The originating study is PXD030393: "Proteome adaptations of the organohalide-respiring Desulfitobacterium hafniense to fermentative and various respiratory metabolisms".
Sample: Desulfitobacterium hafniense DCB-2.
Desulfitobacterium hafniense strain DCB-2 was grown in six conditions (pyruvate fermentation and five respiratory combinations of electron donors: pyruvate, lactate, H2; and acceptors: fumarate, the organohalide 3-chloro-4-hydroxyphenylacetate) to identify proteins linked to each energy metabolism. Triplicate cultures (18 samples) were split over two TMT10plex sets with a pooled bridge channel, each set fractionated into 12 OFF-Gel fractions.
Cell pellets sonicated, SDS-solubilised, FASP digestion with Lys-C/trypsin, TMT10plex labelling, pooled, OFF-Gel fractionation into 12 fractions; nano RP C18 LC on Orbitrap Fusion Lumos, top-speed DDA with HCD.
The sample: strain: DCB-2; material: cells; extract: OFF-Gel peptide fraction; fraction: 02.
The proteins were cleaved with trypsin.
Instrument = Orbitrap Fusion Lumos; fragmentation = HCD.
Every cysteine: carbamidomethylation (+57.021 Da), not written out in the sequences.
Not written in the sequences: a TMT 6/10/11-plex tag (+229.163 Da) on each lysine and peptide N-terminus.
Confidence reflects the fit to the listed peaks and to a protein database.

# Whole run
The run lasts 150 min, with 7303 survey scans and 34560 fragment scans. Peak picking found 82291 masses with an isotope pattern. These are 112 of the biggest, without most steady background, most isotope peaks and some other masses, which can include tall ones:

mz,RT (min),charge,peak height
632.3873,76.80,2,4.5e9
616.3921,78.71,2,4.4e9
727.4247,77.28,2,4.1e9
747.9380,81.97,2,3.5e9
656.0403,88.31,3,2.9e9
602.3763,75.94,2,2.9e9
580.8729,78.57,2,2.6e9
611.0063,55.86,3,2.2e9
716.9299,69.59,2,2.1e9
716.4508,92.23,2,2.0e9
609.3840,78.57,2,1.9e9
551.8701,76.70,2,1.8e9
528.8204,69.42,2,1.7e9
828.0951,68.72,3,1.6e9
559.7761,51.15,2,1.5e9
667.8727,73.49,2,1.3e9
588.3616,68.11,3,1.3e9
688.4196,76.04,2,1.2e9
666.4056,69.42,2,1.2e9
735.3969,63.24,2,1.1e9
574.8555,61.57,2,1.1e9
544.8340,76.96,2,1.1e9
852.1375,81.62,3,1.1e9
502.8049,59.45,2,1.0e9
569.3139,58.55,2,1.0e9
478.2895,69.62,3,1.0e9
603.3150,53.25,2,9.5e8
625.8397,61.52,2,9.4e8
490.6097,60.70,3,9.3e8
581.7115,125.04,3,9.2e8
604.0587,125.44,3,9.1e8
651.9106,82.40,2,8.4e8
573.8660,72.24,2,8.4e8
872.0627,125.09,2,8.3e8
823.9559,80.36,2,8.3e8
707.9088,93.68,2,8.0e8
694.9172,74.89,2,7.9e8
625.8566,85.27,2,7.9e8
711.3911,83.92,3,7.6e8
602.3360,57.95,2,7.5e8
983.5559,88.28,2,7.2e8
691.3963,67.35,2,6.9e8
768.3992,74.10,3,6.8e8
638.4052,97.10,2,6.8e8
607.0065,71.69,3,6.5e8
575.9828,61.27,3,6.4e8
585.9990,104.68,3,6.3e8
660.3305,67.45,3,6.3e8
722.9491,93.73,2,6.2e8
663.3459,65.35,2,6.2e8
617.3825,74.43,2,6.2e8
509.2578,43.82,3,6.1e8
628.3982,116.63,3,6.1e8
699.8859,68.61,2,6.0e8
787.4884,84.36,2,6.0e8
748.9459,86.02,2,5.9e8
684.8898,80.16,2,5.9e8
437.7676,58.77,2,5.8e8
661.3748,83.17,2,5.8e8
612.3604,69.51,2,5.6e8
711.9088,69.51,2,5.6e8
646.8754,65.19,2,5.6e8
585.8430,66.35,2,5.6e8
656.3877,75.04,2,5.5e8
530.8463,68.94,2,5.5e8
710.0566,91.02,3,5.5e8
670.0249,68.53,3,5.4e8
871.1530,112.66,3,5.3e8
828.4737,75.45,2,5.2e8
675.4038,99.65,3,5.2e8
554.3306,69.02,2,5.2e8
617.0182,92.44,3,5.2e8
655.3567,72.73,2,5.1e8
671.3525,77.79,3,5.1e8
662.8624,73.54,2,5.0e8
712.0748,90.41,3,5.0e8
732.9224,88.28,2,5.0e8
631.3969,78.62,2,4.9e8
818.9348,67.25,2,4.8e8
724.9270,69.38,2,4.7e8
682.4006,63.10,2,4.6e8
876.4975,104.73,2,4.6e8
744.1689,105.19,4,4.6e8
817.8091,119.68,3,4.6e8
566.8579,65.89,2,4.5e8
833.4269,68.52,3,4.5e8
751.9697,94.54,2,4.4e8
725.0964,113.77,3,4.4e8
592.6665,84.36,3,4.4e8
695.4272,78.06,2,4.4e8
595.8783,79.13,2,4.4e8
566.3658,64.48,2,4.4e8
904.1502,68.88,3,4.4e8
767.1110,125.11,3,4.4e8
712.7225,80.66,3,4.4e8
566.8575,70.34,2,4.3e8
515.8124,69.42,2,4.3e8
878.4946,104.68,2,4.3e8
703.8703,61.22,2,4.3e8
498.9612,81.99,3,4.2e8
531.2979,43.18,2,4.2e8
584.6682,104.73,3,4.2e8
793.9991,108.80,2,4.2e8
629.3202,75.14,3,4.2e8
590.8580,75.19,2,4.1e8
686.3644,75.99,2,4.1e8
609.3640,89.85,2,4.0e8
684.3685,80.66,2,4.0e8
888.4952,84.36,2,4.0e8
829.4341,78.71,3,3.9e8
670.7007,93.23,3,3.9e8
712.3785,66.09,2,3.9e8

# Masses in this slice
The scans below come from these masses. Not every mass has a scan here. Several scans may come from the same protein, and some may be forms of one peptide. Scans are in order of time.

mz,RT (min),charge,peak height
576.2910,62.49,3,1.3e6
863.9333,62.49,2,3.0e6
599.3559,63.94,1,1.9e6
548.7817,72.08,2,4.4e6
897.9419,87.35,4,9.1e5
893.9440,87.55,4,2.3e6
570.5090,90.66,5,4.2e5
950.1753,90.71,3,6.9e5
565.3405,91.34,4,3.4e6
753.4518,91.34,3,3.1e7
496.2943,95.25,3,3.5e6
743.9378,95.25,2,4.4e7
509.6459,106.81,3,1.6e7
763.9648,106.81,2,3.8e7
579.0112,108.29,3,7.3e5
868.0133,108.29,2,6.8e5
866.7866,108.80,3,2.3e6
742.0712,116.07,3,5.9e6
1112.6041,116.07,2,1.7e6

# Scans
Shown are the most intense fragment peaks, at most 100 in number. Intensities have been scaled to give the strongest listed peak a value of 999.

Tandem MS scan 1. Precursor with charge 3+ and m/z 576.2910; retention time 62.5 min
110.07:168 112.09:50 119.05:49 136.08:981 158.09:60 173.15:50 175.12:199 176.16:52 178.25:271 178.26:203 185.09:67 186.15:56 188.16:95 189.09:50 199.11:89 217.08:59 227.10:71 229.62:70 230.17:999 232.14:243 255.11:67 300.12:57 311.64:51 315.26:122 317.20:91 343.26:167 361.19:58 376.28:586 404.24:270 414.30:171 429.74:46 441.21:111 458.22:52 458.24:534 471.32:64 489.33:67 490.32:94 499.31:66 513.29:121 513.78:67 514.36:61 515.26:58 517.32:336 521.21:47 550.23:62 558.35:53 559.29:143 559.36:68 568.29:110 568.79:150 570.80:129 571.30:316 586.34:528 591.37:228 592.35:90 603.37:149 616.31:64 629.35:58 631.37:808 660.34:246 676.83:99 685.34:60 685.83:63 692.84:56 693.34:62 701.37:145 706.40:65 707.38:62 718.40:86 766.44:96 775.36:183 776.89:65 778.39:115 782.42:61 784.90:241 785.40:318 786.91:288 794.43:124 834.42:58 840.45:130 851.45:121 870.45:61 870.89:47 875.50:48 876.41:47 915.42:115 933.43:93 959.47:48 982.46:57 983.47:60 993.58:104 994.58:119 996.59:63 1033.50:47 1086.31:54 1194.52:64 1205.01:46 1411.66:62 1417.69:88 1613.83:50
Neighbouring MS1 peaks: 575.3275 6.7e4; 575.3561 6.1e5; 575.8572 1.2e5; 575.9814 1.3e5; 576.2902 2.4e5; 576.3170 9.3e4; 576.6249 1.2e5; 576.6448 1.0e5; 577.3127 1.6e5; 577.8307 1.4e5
Fragment matches:
  175.12 y1 +R
  232.14 y2 +G
  361.19 y3 +E
  458.24 y4 +P
  229.62 y4++
  559.29 y5 +T
  660.34 y6 +T
  775.36 y7 +D
  876.41 y8 +T
  933.43 y9 +G
  317.20 b1 +S
  404.24 b2 +S
  517.32 b3 +L
  631.37 b4 +N
  794.43 b5 +Y
  851.45 b6 +G
  158.09 y1-NH3
  441.21 y4-NH3
  915.42 y9-H2O
  458.22 y9-H2O++
  499.31 b3-H2O
  834.42 b6-NH3
  489.33 a3
  603.37 a4
  766.44 a5
  112.09 imm(R-NH3)
  136.08 imm(Y)
  230.17 intact tag
Ranking:
1. SSLNYGTDTTPEGR (99%)
Source protein: Anaerobic ribonucleoside-triphosphate reductase (Dhaf_0351, B8G1P5)

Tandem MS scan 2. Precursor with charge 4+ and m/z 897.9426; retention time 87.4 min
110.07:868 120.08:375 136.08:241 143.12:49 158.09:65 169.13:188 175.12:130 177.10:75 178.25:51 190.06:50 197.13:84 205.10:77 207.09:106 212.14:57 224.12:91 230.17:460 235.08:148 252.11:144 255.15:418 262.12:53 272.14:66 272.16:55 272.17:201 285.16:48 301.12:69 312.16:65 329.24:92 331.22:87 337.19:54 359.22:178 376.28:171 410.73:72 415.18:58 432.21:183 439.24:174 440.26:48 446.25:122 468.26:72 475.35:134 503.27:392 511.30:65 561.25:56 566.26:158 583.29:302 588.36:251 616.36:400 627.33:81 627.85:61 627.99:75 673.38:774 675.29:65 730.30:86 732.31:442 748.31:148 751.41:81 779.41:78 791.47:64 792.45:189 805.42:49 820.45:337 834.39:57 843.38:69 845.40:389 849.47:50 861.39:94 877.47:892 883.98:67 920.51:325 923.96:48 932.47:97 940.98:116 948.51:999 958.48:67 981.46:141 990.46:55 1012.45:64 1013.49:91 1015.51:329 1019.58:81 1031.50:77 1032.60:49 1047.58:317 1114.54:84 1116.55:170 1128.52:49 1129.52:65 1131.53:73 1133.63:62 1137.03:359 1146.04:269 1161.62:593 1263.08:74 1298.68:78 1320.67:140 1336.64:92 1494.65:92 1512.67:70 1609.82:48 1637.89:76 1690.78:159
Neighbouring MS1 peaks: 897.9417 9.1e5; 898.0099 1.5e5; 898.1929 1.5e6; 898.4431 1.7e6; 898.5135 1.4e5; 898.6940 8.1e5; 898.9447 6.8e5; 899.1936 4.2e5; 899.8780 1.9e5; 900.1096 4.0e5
Fragment matches:
  175.12 y1 +R
  272.17 y2 +P
  432.21 y3 +C
  561.25 y4 +E
  675.29 y5 +N
  732.31 y6 +G
  845.40 y7 +I
  958.48 y8 +I
  1015.51 y9 +G
  1116.55 y10 +T
  1336.64 y12 +GY
  990.46 y17++
  1146.04 y20++ +PVD
  359.22 b1 +E
  446.25 b2 +S
  503.27 b3 +G
  616.36 b4 +I
  673.38 b5 +G
  820.45 b6 +F
  877.47 b7 +G
  948.51 b8 +A
  1047.58 b9 +V
  1161.62 b10 +N
  1298.68 b11 +H
  1609.82 b14 +PVD
  805.42 b14++
  940.98 b16++ +RD
  158.09 y1-NH3
  255.15 y2-NH3
  415.18 y3-NH3
  1690.78 y15-H2O
  981.46 y17-H2O++
  1137.03 y20-H2O++
  1263.08 y22-NH3++
  932.47 b16-NH3++
  331.22 a1
  588.36 a4
  792.45 a6
  849.47 a7
  920.51 a8
  1019.58 a9
  1133.63 a10
  169.13 PV-CO internal
  177.10 GF-CO internal
  197.13 PV internal
  205.10 GF internal
  224.12 NH-CO internal
  252.11 NH internal
  262.12 GFG internal
  272.14 DR internal
  272.16 TGI internal
  285.16 AVN internal
  301.12 GNE internal
  312.16 PVD internal
  468.26 PVDR internal
  583.29 PVDRD internal
  110.07 imm(H)
  120.08 imm(F)
  136.08 imm(Y)
  230.17 intact tag
Ranking:
1. ESGIGFGAVNHPVDRDP[Oxidation]VCGYTGIIGNECPR (65%)
Source protein: Anaerobic ribonucleoside-triphosphate reductase (Dhaf_0351, B8G1P5), if the peptide is right

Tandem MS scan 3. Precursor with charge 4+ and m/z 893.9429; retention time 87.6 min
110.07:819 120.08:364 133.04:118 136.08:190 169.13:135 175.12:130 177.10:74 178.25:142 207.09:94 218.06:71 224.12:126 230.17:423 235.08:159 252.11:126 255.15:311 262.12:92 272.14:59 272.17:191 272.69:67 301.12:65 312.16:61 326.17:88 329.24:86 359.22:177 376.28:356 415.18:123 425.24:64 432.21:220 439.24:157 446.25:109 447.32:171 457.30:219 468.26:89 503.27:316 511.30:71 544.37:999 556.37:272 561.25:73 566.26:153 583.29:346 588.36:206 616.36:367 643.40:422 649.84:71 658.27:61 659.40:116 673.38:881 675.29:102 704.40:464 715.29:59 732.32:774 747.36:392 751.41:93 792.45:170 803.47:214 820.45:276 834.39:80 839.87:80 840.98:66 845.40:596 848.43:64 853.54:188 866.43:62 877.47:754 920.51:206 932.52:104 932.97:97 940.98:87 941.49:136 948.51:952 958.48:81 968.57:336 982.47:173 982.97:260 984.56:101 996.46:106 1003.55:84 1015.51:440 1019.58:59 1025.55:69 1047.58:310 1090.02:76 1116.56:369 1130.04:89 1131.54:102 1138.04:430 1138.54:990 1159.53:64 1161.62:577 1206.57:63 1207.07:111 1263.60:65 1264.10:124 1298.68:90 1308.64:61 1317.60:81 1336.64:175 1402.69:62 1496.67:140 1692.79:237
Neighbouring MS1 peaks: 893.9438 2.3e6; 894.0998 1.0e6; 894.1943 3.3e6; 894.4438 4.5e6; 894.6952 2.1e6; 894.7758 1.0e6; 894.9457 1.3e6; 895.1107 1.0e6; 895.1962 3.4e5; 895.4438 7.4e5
Fragment matches:
  175.12 y1 +R
  272.17 y2 +P
  432.21 y3 +C
  561.25 y4 +E
  675.29 y5 +N
  732.32 y6 +G
  845.40 y7 +I
  958.48 y8 +I
  1015.51 y9 +G
  1116.56 y10 +T
  1336.64 y12 +GY
  1496.67 y13 +C
  1692.79 y15 +PV
  982.47 y17++ +RD
  1138.04 y20++ +PVD
  1206.57 y21++ +H
  1263.60 y22++ +N
  359.22 b1 +E
  446.25 b2 +S
  503.27 b3 +G
  616.36 b4 +I
  673.38 b5 +G
  820.45 b6 +F
  877.47 b7 +G
  948.51 b8 +A
  1047.58 b9 +V
  1161.62 b10 +N
  1298.68 b11 +H
  649.84 b11++
  940.98 b16++
  255.15 y2-NH3
  415.18 y3-NH3
  658.27 y5-NH3
  715.29 y6-NH3
  588.36 a4
  792.45 a6
  920.51 a8
  1019.58 a9
  218.06 CG internal
  224.12 NH-CO internal
  252.11 NH internal
  262.12 GFG internal
  272.14 DR internal
  301.12 GNE internal
  312.16 PVD internal
  468.26 PVDR internal
  583.29 PVDRD internal
  110.07 imm(H)
  120.08 imm(F)
  133.04 imm(C(cam))
  136.08 imm(Y)
  230.17 intact tag
  941.49 b16++ M+1
  982.97 y17++ M+1
  1138.54 y20++ M+1
  1207.07 y21++ M+1
  1264.10 y22++ M+1
Ranking:
1. ESGIGFGAVNHPVDRDPVCGYTGIIGNECPR (99%)
Source protein: Anaerobic ribonucleoside-triphosphate reductase (Dhaf_0351, B8G1P5)

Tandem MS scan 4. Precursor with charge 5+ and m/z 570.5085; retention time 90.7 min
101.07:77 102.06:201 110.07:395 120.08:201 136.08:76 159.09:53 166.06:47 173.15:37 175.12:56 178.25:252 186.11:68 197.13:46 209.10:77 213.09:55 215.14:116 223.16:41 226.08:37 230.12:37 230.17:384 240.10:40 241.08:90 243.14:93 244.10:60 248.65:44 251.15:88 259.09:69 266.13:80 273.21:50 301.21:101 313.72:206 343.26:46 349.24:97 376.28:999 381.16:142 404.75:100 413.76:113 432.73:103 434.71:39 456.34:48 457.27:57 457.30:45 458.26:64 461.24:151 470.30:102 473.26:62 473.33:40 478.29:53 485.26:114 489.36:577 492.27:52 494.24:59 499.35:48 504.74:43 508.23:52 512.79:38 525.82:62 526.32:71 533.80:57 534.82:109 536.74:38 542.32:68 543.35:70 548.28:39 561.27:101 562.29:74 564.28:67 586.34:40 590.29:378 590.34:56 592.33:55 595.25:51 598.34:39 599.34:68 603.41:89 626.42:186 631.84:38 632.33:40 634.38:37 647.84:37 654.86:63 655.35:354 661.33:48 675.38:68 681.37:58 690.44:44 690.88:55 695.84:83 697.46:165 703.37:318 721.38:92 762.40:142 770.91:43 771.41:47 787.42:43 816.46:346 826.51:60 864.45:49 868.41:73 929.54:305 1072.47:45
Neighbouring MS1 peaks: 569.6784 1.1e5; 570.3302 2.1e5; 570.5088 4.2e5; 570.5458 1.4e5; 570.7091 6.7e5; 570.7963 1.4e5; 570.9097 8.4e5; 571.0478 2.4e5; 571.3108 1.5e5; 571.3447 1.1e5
Fragment matches:
  376.28 y1 +K
  489.36 y2 +L
  626.42 y3 +H
  313.72 y3++
  697.46 y4 +A
  349.24 y4++
  826.51 y5 +E
  413.76 y5++
  470.30 y6++ +L
  534.82 y7++ +E
  599.34 y8++ +E
  301.21 b1 +A
  461.24 b2 +C
  590.29 b3 +E
  703.37 b4 +L
  816.46 b5 +L
  929.54 b6 +I
  533.80 b7++ +H
  655.35 b9++ +QD
  762.40 b11++ +VD
  404.75 y5-H2O++
  525.82 y7-H2O++
  590.34 y8-H2O++
  654.86 y9-NH3++
  273.21 a1
  562.29 a3
  675.38 a4
  209.10 AH internal
  215.14 EL-CO internal
  223.16 IH-CO internal
  241.08 EE-H2O internal
  243.14 EL internal
  244.10 QD internal
  251.15 IH internal
  259.09 EE internal
  266.13 HQ internal
  381.16 HQD internal
  494.24 IHQD internal
  101.07 imm(Q)
  102.06 imm(E)
  110.07 imm(H)
  230.17 intact tag
  526.32 y7-H2O++ M+1
Ranking:
1. ACELLIHQDVDQEELEAHLK (99%)
Source protein: Anaerobic ribonucleoside-triphosphate reductase (Dhaf_0351, B8G1P5)

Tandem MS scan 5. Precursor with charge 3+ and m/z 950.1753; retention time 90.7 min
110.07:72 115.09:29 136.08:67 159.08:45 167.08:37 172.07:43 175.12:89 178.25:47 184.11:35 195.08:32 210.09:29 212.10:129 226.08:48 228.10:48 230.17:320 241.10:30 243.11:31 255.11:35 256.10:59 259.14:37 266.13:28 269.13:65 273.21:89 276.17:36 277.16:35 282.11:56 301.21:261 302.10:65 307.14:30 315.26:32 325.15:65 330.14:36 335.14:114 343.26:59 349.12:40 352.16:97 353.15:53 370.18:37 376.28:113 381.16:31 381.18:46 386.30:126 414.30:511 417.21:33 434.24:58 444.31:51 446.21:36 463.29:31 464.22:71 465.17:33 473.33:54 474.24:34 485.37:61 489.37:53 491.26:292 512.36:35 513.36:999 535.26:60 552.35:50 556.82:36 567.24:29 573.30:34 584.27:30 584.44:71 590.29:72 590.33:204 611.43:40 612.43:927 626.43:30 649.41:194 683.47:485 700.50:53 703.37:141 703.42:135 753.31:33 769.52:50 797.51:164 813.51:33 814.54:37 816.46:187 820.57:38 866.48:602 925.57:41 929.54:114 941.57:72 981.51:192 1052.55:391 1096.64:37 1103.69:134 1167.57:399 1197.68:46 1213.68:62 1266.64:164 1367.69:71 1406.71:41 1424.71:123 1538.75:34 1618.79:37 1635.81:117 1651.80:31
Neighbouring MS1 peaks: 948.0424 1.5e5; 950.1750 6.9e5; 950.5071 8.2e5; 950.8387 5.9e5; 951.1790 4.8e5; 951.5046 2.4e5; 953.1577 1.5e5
The same neutral mass as scan 4, at another charge and at about the same time. Recurring here: that scan's b1, b3, b4, b5, b6, y1, y2 and y3.
Fragment matches:
  376.28 y1 +K
  489.37 y2 +L
  626.43 y3 +H
  1197.68 y8
  301.21 b1 +A
  590.29 b3 +CE
  703.37 b4 +L
  816.46 b5 +L
  929.54 b6 +I
  273.21 a1
  110.07 imm(H)
  230.17 intact tag
Ranking:
1. ACELLIHQDVDQEELEAHLK (85%)
Source protein: Anaerobic ribonucleoside-triphosphate reductase (Dhaf_0351, B8G1P5)

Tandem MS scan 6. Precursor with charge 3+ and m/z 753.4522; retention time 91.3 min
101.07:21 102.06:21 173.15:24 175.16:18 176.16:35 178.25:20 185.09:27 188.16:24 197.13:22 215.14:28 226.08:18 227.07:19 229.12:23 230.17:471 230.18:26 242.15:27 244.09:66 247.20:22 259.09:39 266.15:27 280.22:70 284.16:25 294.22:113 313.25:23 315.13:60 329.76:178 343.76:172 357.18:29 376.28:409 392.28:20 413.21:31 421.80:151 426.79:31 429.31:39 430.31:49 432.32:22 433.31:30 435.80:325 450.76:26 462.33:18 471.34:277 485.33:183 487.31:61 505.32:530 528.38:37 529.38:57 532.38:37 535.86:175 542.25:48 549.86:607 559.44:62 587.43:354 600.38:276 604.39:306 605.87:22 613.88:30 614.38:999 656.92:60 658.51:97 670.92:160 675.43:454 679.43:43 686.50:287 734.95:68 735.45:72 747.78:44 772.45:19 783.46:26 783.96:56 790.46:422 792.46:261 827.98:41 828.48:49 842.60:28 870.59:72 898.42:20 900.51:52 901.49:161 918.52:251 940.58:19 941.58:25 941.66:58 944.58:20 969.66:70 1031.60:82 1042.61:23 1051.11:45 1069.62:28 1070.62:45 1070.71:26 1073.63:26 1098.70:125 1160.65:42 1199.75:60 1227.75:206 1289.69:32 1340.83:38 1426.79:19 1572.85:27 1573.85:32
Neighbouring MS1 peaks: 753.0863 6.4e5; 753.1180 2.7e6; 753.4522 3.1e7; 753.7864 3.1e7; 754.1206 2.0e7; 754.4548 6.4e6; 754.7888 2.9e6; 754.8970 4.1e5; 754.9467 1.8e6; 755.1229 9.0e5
Fragment matches:
  376.28 y1 +K
  505.32 y2 +E
  604.39 y3 +V
  675.43 y4 +A
  790.46 y5 +D
  918.52 y6 +Q
  1031.60 y7 +I
  1160.65 y8 +E
  1289.69 y9 +E
  1572.85 y12 +PSV
  587.43 b1 +K
  294.22 b1++
  686.50 b2 +V
  343.76 b2++
  392.28 b3++ +P
  870.59 b4 +S
  435.80 b4++
  969.66 b5 +V
  485.33 b5++
  1098.70 b6 +E
  549.86 b6++
  1227.75 b7 +E
  614.38 b7++
  1340.83 b8 +I
  670.92 b8++
  734.95 b9++ +Q
  792.46 b10++ +D
  827.98 b11++ +A
  487.31 y2-H2O
  772.45 y5-H2O
  900.51 y6-H2O
  901.49 y6-NH3
  450.76 y6-H2O++
  426.79 b4-H2O++
  783.46 b10-H2O++
  783.96 b10-NH3++
  559.44 a1
  658.51 a2
  842.60 a4
  941.66 a5
  1070.71 a6
  1199.75 a7
  747.78 parent-NH3+++
  185.09 PS internal
  197.13 VP internal
  229.12 VE internal
  242.15 IQ internal
  244.09 QD internal
  259.09 EE internal
  266.15 VPS-H2O internal
  284.16 VPS internal
  315.13 QDA internal
  357.18 IQD internal
  413.21 PSVE internal
  542.25 PSVEE internal
  101.07 imm(Q)
  102.06 imm(E)
  230.17 intact tag
  735.45 b9++ M+1
  828.48 b11++ M+1
  1573.85 y12 M+1
Ranking:
1. KVPSVEEIQDAVEK (99%)
Source protein: Anaerobic ribonucleoside-triphosphate reductase (Dhaf_0351, B8G1P5)

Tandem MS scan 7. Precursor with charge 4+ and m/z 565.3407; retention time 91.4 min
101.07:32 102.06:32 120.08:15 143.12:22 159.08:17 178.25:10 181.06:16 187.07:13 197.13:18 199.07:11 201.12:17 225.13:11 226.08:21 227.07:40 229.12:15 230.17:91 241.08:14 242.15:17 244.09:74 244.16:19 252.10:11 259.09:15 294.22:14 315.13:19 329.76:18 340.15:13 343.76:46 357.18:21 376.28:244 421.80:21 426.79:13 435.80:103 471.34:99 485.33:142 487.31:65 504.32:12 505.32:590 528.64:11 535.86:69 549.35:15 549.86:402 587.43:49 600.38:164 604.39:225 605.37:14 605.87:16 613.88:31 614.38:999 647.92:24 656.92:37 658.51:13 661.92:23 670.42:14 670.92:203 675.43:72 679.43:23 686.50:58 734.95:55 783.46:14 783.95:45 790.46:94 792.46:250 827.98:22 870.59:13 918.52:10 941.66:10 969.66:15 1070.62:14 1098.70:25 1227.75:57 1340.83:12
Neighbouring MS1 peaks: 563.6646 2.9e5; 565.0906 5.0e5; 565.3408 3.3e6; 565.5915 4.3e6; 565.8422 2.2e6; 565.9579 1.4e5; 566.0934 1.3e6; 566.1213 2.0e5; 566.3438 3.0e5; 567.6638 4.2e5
Same neutral mass as scan 6, in a different charge state and at about the same time. The peaks in common include that scan's b10++, b11++, y1, y2, y3, y4, y5 and y6.
Fragment matches:
  376.28 y1 +K
  505.32 y2 +E
  604.39 y3 +V
  675.43 y4 +A
  790.46 y5 +D
  918.52 y6 +Q
  587.43 b1 +K
  294.22 b1++
  686.50 b2 +V
  343.76 b2++
  870.59 b4 +PS
  435.80 b4++
  969.66 b5 +V
  485.33 b5++
  1098.70 b6 +E
  549.86 b6++
  1227.75 b7 +E
  614.38 b7++
  1340.83 b8 +I
  670.92 b8++
  734.95 b9++ +Q
  792.46 b10++ +D
  827.98 b11++ +A
  487.31 y2-H2O
  244.16 y2-H2O++
  426.79 b4-H2O++
  605.37 b7-H2O++
  661.92 b8-H2O++
  783.46 b10-H2O++
  783.95 b10-NH3++
  658.51 a2
  941.66 a5
  159.08 DA-CO internal
  187.07 DA internal
  197.13 VP internal
  201.12 VE-CO internal
  229.12 VE internal
  241.08 EE-H2O internal
  242.15 IQ internal
  244.09 QD internal
  259.09 EE internal
  315.13 QDA internal
  357.18 IQD internal
  101.07 imm(Q)
  102.06 imm(E)
  230.17 intact tag
  605.87 b7-H2O++ M+1
Ranking:
1. KVPSVEEIQDAVEK (99%)
Source protein: Anaerobic ribonucleoside-triphosphate reductase (Dhaf_0351, B8G1P5)

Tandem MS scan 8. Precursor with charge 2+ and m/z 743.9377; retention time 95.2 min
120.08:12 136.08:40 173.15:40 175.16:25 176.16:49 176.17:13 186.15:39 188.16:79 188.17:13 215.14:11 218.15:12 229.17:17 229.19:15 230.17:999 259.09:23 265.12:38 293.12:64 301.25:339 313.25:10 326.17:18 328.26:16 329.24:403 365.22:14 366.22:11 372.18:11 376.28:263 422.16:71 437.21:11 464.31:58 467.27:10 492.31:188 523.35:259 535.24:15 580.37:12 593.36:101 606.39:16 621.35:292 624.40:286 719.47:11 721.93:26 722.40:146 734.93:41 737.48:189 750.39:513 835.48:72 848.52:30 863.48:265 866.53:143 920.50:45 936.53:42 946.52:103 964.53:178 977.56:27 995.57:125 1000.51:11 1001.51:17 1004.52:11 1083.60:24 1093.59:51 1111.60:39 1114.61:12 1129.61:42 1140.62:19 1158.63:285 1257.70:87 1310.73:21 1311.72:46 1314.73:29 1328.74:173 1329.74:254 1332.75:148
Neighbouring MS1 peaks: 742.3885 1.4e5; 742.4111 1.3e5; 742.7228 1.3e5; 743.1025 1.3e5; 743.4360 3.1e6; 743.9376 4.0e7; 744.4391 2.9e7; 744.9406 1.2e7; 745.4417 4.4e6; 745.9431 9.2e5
Fragment matches:
  376.28 y1 +K
  523.35 y2 +F
  624.40 y3 +T
  737.48 y4 +L
  866.53 y5 +E
  995.57 y6 +E
  1158.63 y7 +Y
  329.24 b1 +V
  492.31 b2 +Y
  621.35 b3 +E
  750.39 b4 +E
  863.48 b5 +L
  964.53 b6 +T
  1111.60 b7 +F
  606.39 y3-H2O
  719.47 y4-H2O
  848.52 y5-H2O
  977.56 y6-H2O
  1140.62 y7-H2O
  946.52 b6-H2O
  1093.59 b7-H2O
  301.25 a1
  464.31 a2
  593.36 a3
  722.40 a4
  835.48 a5
  936.53 a6
  1083.60 a7
  734.93 parent-H2O++
  215.14 LT internal
  259.09 EE internal
  265.12 YE-CO internal
  293.12 YE internal
  372.18 EEL internal
  422.16 YEE internal
  535.24 YEEL internal
  120.08 imm(F)
  136.08 imm(Y)
  230.17 intact tag
Ranking:
1. VYEELTFK (99%)
Source protein: Anaerobic ribonucleoside-triphosphate reductase (Dhaf_0351, B8G1P5)

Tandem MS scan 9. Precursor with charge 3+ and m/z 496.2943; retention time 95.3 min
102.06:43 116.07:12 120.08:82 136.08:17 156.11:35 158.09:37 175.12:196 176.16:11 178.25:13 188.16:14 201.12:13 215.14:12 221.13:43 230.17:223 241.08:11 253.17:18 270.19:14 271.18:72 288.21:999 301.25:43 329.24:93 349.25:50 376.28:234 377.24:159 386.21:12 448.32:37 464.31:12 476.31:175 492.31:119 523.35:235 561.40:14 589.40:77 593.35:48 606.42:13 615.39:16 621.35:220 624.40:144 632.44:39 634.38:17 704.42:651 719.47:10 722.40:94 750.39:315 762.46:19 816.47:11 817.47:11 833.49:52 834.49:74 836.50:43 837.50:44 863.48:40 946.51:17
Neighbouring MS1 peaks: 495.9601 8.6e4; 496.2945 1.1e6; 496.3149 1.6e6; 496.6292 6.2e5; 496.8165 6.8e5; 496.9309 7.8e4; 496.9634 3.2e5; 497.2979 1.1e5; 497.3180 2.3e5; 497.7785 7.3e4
Same neutral mass as scan 8, in a different charge state and at about the same time. The peaks in common include scan 8's b1, b2, b3, b4, b5, y1, y2 and y3.
Fragment matches:
  376.28 y1 +K
  523.35 y2 +F
  624.40 y3 +T
  329.24 b1 +V
  492.31 b2 +Y
  621.35 b3 +E
  750.39 b4 +E
  863.48 b5 +L
  719.47 y4-H2O
  946.51 b6-H2O
  301.25 a1
  464.31 a2
  593.35 a3
  722.40 a4
  102.06 imm(E)
  120.08 imm(F)
  136.08 imm(Y)
  230.17 intact tag
Ranking:
1. VYEELTFK (99%)
Source protein: Anaerobic ribonucleoside-triphosphate reductase (Dhaf_0351, B8G1P5)

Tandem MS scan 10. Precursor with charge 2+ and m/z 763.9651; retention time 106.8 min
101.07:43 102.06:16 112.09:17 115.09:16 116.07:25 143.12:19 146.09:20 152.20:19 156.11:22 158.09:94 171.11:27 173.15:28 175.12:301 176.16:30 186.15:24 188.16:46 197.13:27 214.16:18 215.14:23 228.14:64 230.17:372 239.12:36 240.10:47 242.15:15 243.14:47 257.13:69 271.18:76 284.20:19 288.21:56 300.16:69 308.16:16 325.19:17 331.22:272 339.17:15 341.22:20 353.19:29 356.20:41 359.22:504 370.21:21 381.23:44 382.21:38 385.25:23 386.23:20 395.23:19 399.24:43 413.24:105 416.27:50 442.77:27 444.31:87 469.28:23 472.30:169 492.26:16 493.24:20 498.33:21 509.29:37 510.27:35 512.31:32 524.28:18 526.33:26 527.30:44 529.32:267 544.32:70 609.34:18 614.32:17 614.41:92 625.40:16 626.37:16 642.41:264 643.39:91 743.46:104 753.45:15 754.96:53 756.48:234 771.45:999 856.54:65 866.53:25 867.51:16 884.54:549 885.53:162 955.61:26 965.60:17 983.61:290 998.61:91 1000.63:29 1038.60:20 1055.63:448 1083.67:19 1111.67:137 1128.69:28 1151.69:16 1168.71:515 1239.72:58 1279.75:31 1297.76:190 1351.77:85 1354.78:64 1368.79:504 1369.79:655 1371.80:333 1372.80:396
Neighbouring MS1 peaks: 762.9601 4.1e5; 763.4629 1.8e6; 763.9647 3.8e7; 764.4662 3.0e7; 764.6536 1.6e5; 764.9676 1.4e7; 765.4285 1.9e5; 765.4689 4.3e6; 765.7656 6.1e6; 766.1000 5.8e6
Fragment matches:
  175.12 y1 +R
  288.21 y2 +L
  416.27 y3 +Q
  544.32 y4 +Q
  643.39 y5 +V
  756.48 y6 +I
  885.53 y7 +E
  998.61 y8 +L
  1055.63 y9 +G
  1168.71 y10 +L
  359.22 b1 +E
  472.30 b2 +L
  529.32 b3 +G
  642.41 b4 +L
  771.45 b5 +E
  884.54 b6 +I
  983.61 b7 +V
  1111.67 b8 +Q
  1239.72 b9 +Q
  158.09 y1-NH3
  271.18 y2-NH3
  399.24 y3-NH3
  527.30 y4-NH3
  626.37 y5-NH3
  867.51 y7-H2O
  1038.60 y9-NH3
  1151.69 y10-NH3
  753.45 b5-H2O
  866.53 b6-H2O
  965.60 b7-H2O
  331.22 a1
  444.31 a2
  614.41 a4
  743.46 a5
  856.54 a6
  955.61 a7
  1083.67 a8
  754.96 parent-H2O++
  143.12 LG-CO internal
  171.11 LG internal
  214.16 QL-CO internal
  215.14 LE-CO internal
  228.14 VQ internal
  242.15 QL internal
  243.14 LE internal
  257.13 QQ internal
  284.20 LGL internal
  300.16 GLE internal
  341.22 IVQ internal
  356.20 VQQ internal
  370.21 QQL internal
  413.24 LGLE internal
  469.28 IVQQ internal
  101.07 imm(Q)
  102.06 imm(E)
  112.09 imm(R-NH3)
  230.17 intact tag
Ranking:
1. ELGLEIVQQLR (99%)
Source protein: Anaerobic ribonucleoside-triphosphate reductase (Dhaf_0351, B8G1P5)

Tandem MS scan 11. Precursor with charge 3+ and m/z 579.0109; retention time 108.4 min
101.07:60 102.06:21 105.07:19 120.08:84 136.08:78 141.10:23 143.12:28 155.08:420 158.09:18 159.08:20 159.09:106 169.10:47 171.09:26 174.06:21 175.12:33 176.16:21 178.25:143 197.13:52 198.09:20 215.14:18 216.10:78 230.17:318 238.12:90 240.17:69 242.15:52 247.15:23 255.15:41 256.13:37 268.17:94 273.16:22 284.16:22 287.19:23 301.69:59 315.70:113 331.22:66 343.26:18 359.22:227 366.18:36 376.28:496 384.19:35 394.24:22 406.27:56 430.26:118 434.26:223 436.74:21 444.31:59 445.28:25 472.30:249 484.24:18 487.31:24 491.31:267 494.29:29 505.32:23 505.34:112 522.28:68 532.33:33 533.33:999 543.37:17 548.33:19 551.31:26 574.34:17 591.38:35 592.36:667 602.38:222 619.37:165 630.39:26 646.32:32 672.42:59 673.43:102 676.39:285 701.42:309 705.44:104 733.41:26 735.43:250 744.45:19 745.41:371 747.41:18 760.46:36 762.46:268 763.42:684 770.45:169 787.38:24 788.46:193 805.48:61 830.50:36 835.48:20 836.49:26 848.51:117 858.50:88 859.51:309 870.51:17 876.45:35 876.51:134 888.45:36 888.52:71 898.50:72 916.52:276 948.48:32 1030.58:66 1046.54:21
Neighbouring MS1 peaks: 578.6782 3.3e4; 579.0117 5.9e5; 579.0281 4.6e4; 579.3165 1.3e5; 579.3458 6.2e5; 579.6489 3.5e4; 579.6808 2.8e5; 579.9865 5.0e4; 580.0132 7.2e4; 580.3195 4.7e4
Fragment matches:
  376.28 y1 +K
  491.31 y2 +D
  592.36 y3 +T
  705.44 y4 +I
  762.46 y5 +G
  859.51 y6 +P
  430.26 y6++
  359.22 b1 +E
  472.30 b2 +L
  619.37 b3 +F
  676.39 b4 +G
  763.42 b5 +S
  876.51 b6 +I
  1030.58 b8 +PG
  574.34 y3-H2O
  744.45 y5-H2O
  745.41 b5-H2O
  858.50 b6-H2O
  331.22 a1
  444.31 a2
  591.38 a3
  735.43 a5
  848.51 a6
  155.08 PG internal
  197.13 IT-H2O internal
  215.14 IT internal
  268.17 IPG internal
  484.24 PGITD internal
  102.06 imm(E)
  120.08 imm(F)
  230.17 intact tag
Ranking:
1. ELFGSIPGITDK (99%)
Source protein: Anaerobic ribonucleoside-triphosphate reductase (Dhaf_0351, B8G1P5)

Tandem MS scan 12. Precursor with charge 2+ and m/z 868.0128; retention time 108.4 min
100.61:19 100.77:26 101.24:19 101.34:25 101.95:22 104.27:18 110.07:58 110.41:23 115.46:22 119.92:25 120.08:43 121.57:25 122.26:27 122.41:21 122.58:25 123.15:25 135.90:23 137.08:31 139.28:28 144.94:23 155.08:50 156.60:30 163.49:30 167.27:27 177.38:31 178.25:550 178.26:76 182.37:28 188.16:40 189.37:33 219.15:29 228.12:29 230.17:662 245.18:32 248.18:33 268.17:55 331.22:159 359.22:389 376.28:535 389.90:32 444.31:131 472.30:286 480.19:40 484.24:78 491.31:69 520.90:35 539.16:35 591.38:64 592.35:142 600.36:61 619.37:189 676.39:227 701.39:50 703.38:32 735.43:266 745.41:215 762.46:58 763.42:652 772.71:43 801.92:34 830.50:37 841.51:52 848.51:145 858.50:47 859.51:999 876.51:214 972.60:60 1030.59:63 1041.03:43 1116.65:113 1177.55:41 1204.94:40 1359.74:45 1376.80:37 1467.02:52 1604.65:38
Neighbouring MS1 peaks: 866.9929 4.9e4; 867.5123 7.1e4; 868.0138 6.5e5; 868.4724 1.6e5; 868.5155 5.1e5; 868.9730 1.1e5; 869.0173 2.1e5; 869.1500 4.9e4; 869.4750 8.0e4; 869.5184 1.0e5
Same neutral mass as scan 11, at another charge and at about the same time. Recurring here: scan 11's b5, b6, b8, y1, y2, y3, y5 and y6.
Fragment matches:
  376.28 y1 +K
  491.31 y2 +D
  592.35 y3 +T
  762.46 y5 +GI
  859.51 y6 +P
  972.60 y7 +I
  1116.65 y9 +GS
  1376.80 y11 +LF
  359.22 b1 +E
  472.30 b2 +L
  619.37 b3 +F
  676.39 b4 +G
  763.42 b5 +S
  876.51 b6 +I
  1030.59 b8 +PG
  1359.74 b11 +ITD
  841.51 y6-H2O
  745.41 b5-H2O
  858.50 b6-H2O
  331.22 a1
  444.31 a2
  591.38 a3
  735.43 a5
  848.51 a6
  155.08 PG internal
  268.17 IPG internal
  484.24 PGITD internal
  120.08 imm(F)
  230.17 intact tag
Ranking:
1. ELFGSIPGITDK (99%)
Source protein: Anaerobic ribonucleoside-triphosphate reductase (Dhaf_0351, B8G1P5)

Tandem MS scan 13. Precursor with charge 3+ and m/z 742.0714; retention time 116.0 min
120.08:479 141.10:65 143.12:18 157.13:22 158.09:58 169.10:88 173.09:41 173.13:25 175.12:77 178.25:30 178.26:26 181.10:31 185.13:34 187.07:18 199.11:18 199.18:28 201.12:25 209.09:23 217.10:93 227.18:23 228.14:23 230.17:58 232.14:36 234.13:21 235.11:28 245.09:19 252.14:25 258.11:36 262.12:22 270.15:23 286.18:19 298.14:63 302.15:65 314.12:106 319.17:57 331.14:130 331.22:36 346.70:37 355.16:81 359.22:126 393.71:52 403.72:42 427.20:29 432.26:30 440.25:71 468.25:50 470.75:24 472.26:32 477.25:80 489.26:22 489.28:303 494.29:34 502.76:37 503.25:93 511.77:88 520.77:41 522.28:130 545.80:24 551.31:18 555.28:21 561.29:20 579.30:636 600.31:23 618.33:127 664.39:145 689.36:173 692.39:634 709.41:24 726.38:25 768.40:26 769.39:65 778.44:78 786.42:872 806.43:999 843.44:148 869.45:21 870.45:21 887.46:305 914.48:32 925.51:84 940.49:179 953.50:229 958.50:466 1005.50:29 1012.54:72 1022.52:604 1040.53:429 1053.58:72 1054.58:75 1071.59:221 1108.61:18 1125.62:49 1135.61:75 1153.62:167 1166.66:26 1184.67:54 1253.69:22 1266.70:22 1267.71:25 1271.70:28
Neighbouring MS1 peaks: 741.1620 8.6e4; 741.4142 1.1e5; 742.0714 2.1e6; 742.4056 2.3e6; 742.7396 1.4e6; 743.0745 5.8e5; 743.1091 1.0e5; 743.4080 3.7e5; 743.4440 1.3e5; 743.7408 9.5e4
Fragment matches:
  175.12 y1 +R
  232.14 y2 +G
  319.17 y3 +S
  432.26 y4 +L
  489.28 y5 +G
  618.33 y6 +E
  689.36 y7 +A
  786.42 y8 +P
  393.71 y8++
  887.46 y9 +T
  958.50 y10 +A
  1071.59 y11 +L
  1184.67 y12 +L
  1271.70 y13 +S
  359.22 b1 +E
  522.28 b2 +Y
  579.30 b3 +G
  692.39 b4 +L
  806.43 b5 +N
  953.50 b6 +F
  1040.53 b7 +S
  1153.62 b8 +L
  1266.70 b9 +L
  158.09 y1-NH3
  302.15 y3-NH3
  472.26 y5-NH3
  600.31 y6-H2O
  768.40 y8-H2O
  769.39 y8-NH3
  869.45 y9-H2O
  870.45 y9-NH3
  940.49 y10-H2O
  470.75 y10-H2O++
  1053.58 y11-H2O
  1166.66 y12-H2O
  1253.69 y13-H2O
  561.29 b3-H2O
  1022.52 b7-H2O
  1135.61 b8-H2O
  331.22 a1
  494.29 a2
  551.31 a3
  664.39 a4
  778.44 a5
  925.51 a6
  1012.54 a7
  1125.62 a8
  141.10 PA-CO internal
  157.13 LA-CO internal
  169.10 PA internal
  173.09 AT internal
  173.13 SL-CO internal
  181.10 TP-H2O internal
  185.13 LA internal
  187.07 EG internal
  199.11 TP internal
  199.18 LL-CO internal
  201.12 SL internal
  217.10 FS-H2O internal
  227.18 LL internal
  228.14 LN internal
  234.13 NF-CO internal
  235.11 FS internal
  252.14 ATP-H2O internal
  258.11 AEG internal
  262.12 NF internal
  270.15 ATP internal
  286.18 LAT internal
  298.14 PAE internal
  355.16 PAEG internal
  468.25 PAEGL internal
  555.28 PAEGLS internal
  120.08 imm(F)
  230.17 intact tag
  1054.58 y11-H2O M+1
  1267.71 b9 M+1
Ranking:
1. EYGLNFSLLATPAEGLSGR (99%)
Source protein: Anaerobic ribonucleoside-triphosphate reductase (Dhaf_0351, B8G1P5)

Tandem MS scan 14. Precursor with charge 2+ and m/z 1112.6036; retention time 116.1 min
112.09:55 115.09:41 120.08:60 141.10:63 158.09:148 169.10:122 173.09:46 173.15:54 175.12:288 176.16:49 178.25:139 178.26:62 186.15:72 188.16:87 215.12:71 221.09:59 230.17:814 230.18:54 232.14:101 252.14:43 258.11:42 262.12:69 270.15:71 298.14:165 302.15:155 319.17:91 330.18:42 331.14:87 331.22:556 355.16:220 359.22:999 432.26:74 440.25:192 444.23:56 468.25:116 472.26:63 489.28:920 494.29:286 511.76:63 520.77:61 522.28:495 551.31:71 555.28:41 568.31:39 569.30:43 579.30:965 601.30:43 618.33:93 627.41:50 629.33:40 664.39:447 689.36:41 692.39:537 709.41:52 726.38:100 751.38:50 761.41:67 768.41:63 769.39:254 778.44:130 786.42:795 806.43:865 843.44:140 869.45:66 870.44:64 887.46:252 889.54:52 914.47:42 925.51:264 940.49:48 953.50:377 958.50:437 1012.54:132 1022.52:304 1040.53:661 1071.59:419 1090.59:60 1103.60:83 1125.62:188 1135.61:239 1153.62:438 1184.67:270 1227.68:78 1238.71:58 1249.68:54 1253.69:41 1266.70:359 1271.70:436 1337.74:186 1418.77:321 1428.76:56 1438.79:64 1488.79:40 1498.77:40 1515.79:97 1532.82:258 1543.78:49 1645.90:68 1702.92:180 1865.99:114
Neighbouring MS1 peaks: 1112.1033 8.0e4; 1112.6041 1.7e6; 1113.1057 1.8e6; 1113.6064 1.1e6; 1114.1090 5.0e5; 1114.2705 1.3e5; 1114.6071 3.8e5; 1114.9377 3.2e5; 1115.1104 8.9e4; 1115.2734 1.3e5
Same neutral mass as scan 13, at another charge and at about the same time. Recurring here: scan 13's y6, y7, y8, y9, y10, y11, y12 and y13.
Fragment matches:
  175.12 y1 +R
  232.14 y2 +G
  319.17 y3 +S
  432.26 y4 +L
  489.28 y5 +G
  618.33 y6 +E
  689.36 y7 +A
  786.42 y8 +P
  887.46 y9 +T
  958.50 y10 +A
  1071.59 y11 +L
  1184.67 y12 +L
  1271.70 y13 +S
  1418.77 y14 +F
  1532.82 y15 +N
  1645.90 y16 +L
  1702.92 y17 +G
  1865.99 y18 +Y
  359.22 b1 +E
  522.28 b2 +Y
  579.30 b3 +G
  692.39 b4 +L
  806.43 b5 +N
  953.50 b6 +F
  1040.53 b7 +S
  1153.62 b8 +L
  1266.70 b9 +L
  1337.74 b10 +A
  1438.79 b11 +T
  158.09 y1-NH3
  215.12 y2-NH3
  302.15 y3-NH3
  472.26 y5-NH3
  601.30 y6-NH3
  768.41 y8-H2O
  769.39 y8-NH3
  869.45 y9-H2O
  870.44 y9-NH3
  940.49 y10-H2O
  1253.69 y13-H2O
  1515.79 y15-NH3
  1022.52 b7-H2O
  1135.61 b8-H2O
  1249.68 b9-NH3
  331.22 a1
  494.29 a2
  551.31 a3
  664.39 a4
  778.44 a5
  925.51 a6
  1012.54 a7
  1125.62 a8
  1238.71 a9
  1103.60 parent-H2O++
  141.10 PA-CO internal
  169.10 PA internal
  173.09 AT internal
  221.09 YG internal
  252.14 ATP-H2O internal
  258.11 AEG internal
  262.12 NF internal
  270.15 ATP internal
  298.14 PAE internal
  355.16 PAEG internal
  468.25 PAEGL internal
  555.28 PAEGLS internal
  112.09 imm(R-NH3)
  120.08 imm(F)
  230.17 intact tag
Ranking:
1. EYGLNFSLLATPAEGLSGR (99%)
Source protein: Anaerobic ribonucleoside-triphosphate reductase (Dhaf_0351, B8G1P5)

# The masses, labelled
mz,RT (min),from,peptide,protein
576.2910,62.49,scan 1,SSLNYGTDTTPEGR,Anaerobic ribonucleoside-triphosphate reductase (B8G1P5)
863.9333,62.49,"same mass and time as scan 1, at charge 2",SSLNYGTDTTPEGR,Anaerobic ribonucleoside-triphosphate reductase (B8G1P5)
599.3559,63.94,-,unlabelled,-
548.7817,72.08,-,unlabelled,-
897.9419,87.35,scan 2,ESGIGFGAVNHPVDRDP[Oxidation]VCGYTGIIGNECPR (uncertain),"Anaerobic ribonucleoside-triphosphate reductase (B8G1P5), if the peptide is right"
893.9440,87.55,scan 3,ESGIGFGAVNHPVDRDPVCGYTGIIGNECPR,Anaerobic ribonucleoside-triphosphate reductase (B8G1P5)
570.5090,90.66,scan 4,ACELLIHQDVDQEELEAHLK,Anaerobic ribonucleoside-triphosphate reductase (B8G1P5)
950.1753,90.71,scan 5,ACELLIHQDVDQEELEAHLK,Anaerobic ribonucleoside-triphosphate reductase (B8G1P5)
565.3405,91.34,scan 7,KVPSVEEIQDAVEK,Anaerobic ribonucleoside-triphosphate reductase (B8G1P5)
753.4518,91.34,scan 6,KVPSVEEIQDAVEK,Anaerobic ribonucleoside-triphosphate reductase (B8G1P5)
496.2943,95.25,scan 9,VYEELTFK,Anaerobic ribonucleoside-triphosphate reductase (B8G1P5)
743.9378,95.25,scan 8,VYEELTFK,Anaerobic ribonucleoside-triphosphate reductase (B8G1P5)
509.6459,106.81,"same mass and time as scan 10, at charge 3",ELGLEIVQQLR,Anaerobic ribonucleoside-triphosphate reductase (B8G1P5)
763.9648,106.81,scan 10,ELGLEIVQQLR,Anaerobic ribonucleoside-triphosphate reductase (B8G1P5)
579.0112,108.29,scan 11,ELFGSIPGITDK,Anaerobic ribonucleoside-triphosphate reductase (B8G1P5)
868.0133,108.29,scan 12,ELFGSIPGITDK,Anaerobic ribonucleoside-triphosphate reductase (B8G1P5)
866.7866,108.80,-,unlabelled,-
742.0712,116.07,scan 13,EYGLNFSLLATPAEGLSGR,Anaerobic ribonucleoside-triphosphate reductase (B8G1P5)
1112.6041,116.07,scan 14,EYGLNFSLLATPAEGLSGR,Anaerobic ribonucleoside-triphosphate reductase (B8G1P5)

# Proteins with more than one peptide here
- Scans 1, 3, 4, 5, 6, 7, 8, 9, 10, 11, 12, 13 and 14: 8 peptides of Anaerobic ribonucleoside-triphosphate reductase (Dhaf_0351, B8G1P5). These scans cover residues 57-70, 104-111, 254-273, 359-372, 588-598, 607-625, 632-643 and 704-734 of its 789 residues. Scan 2 may belong here too.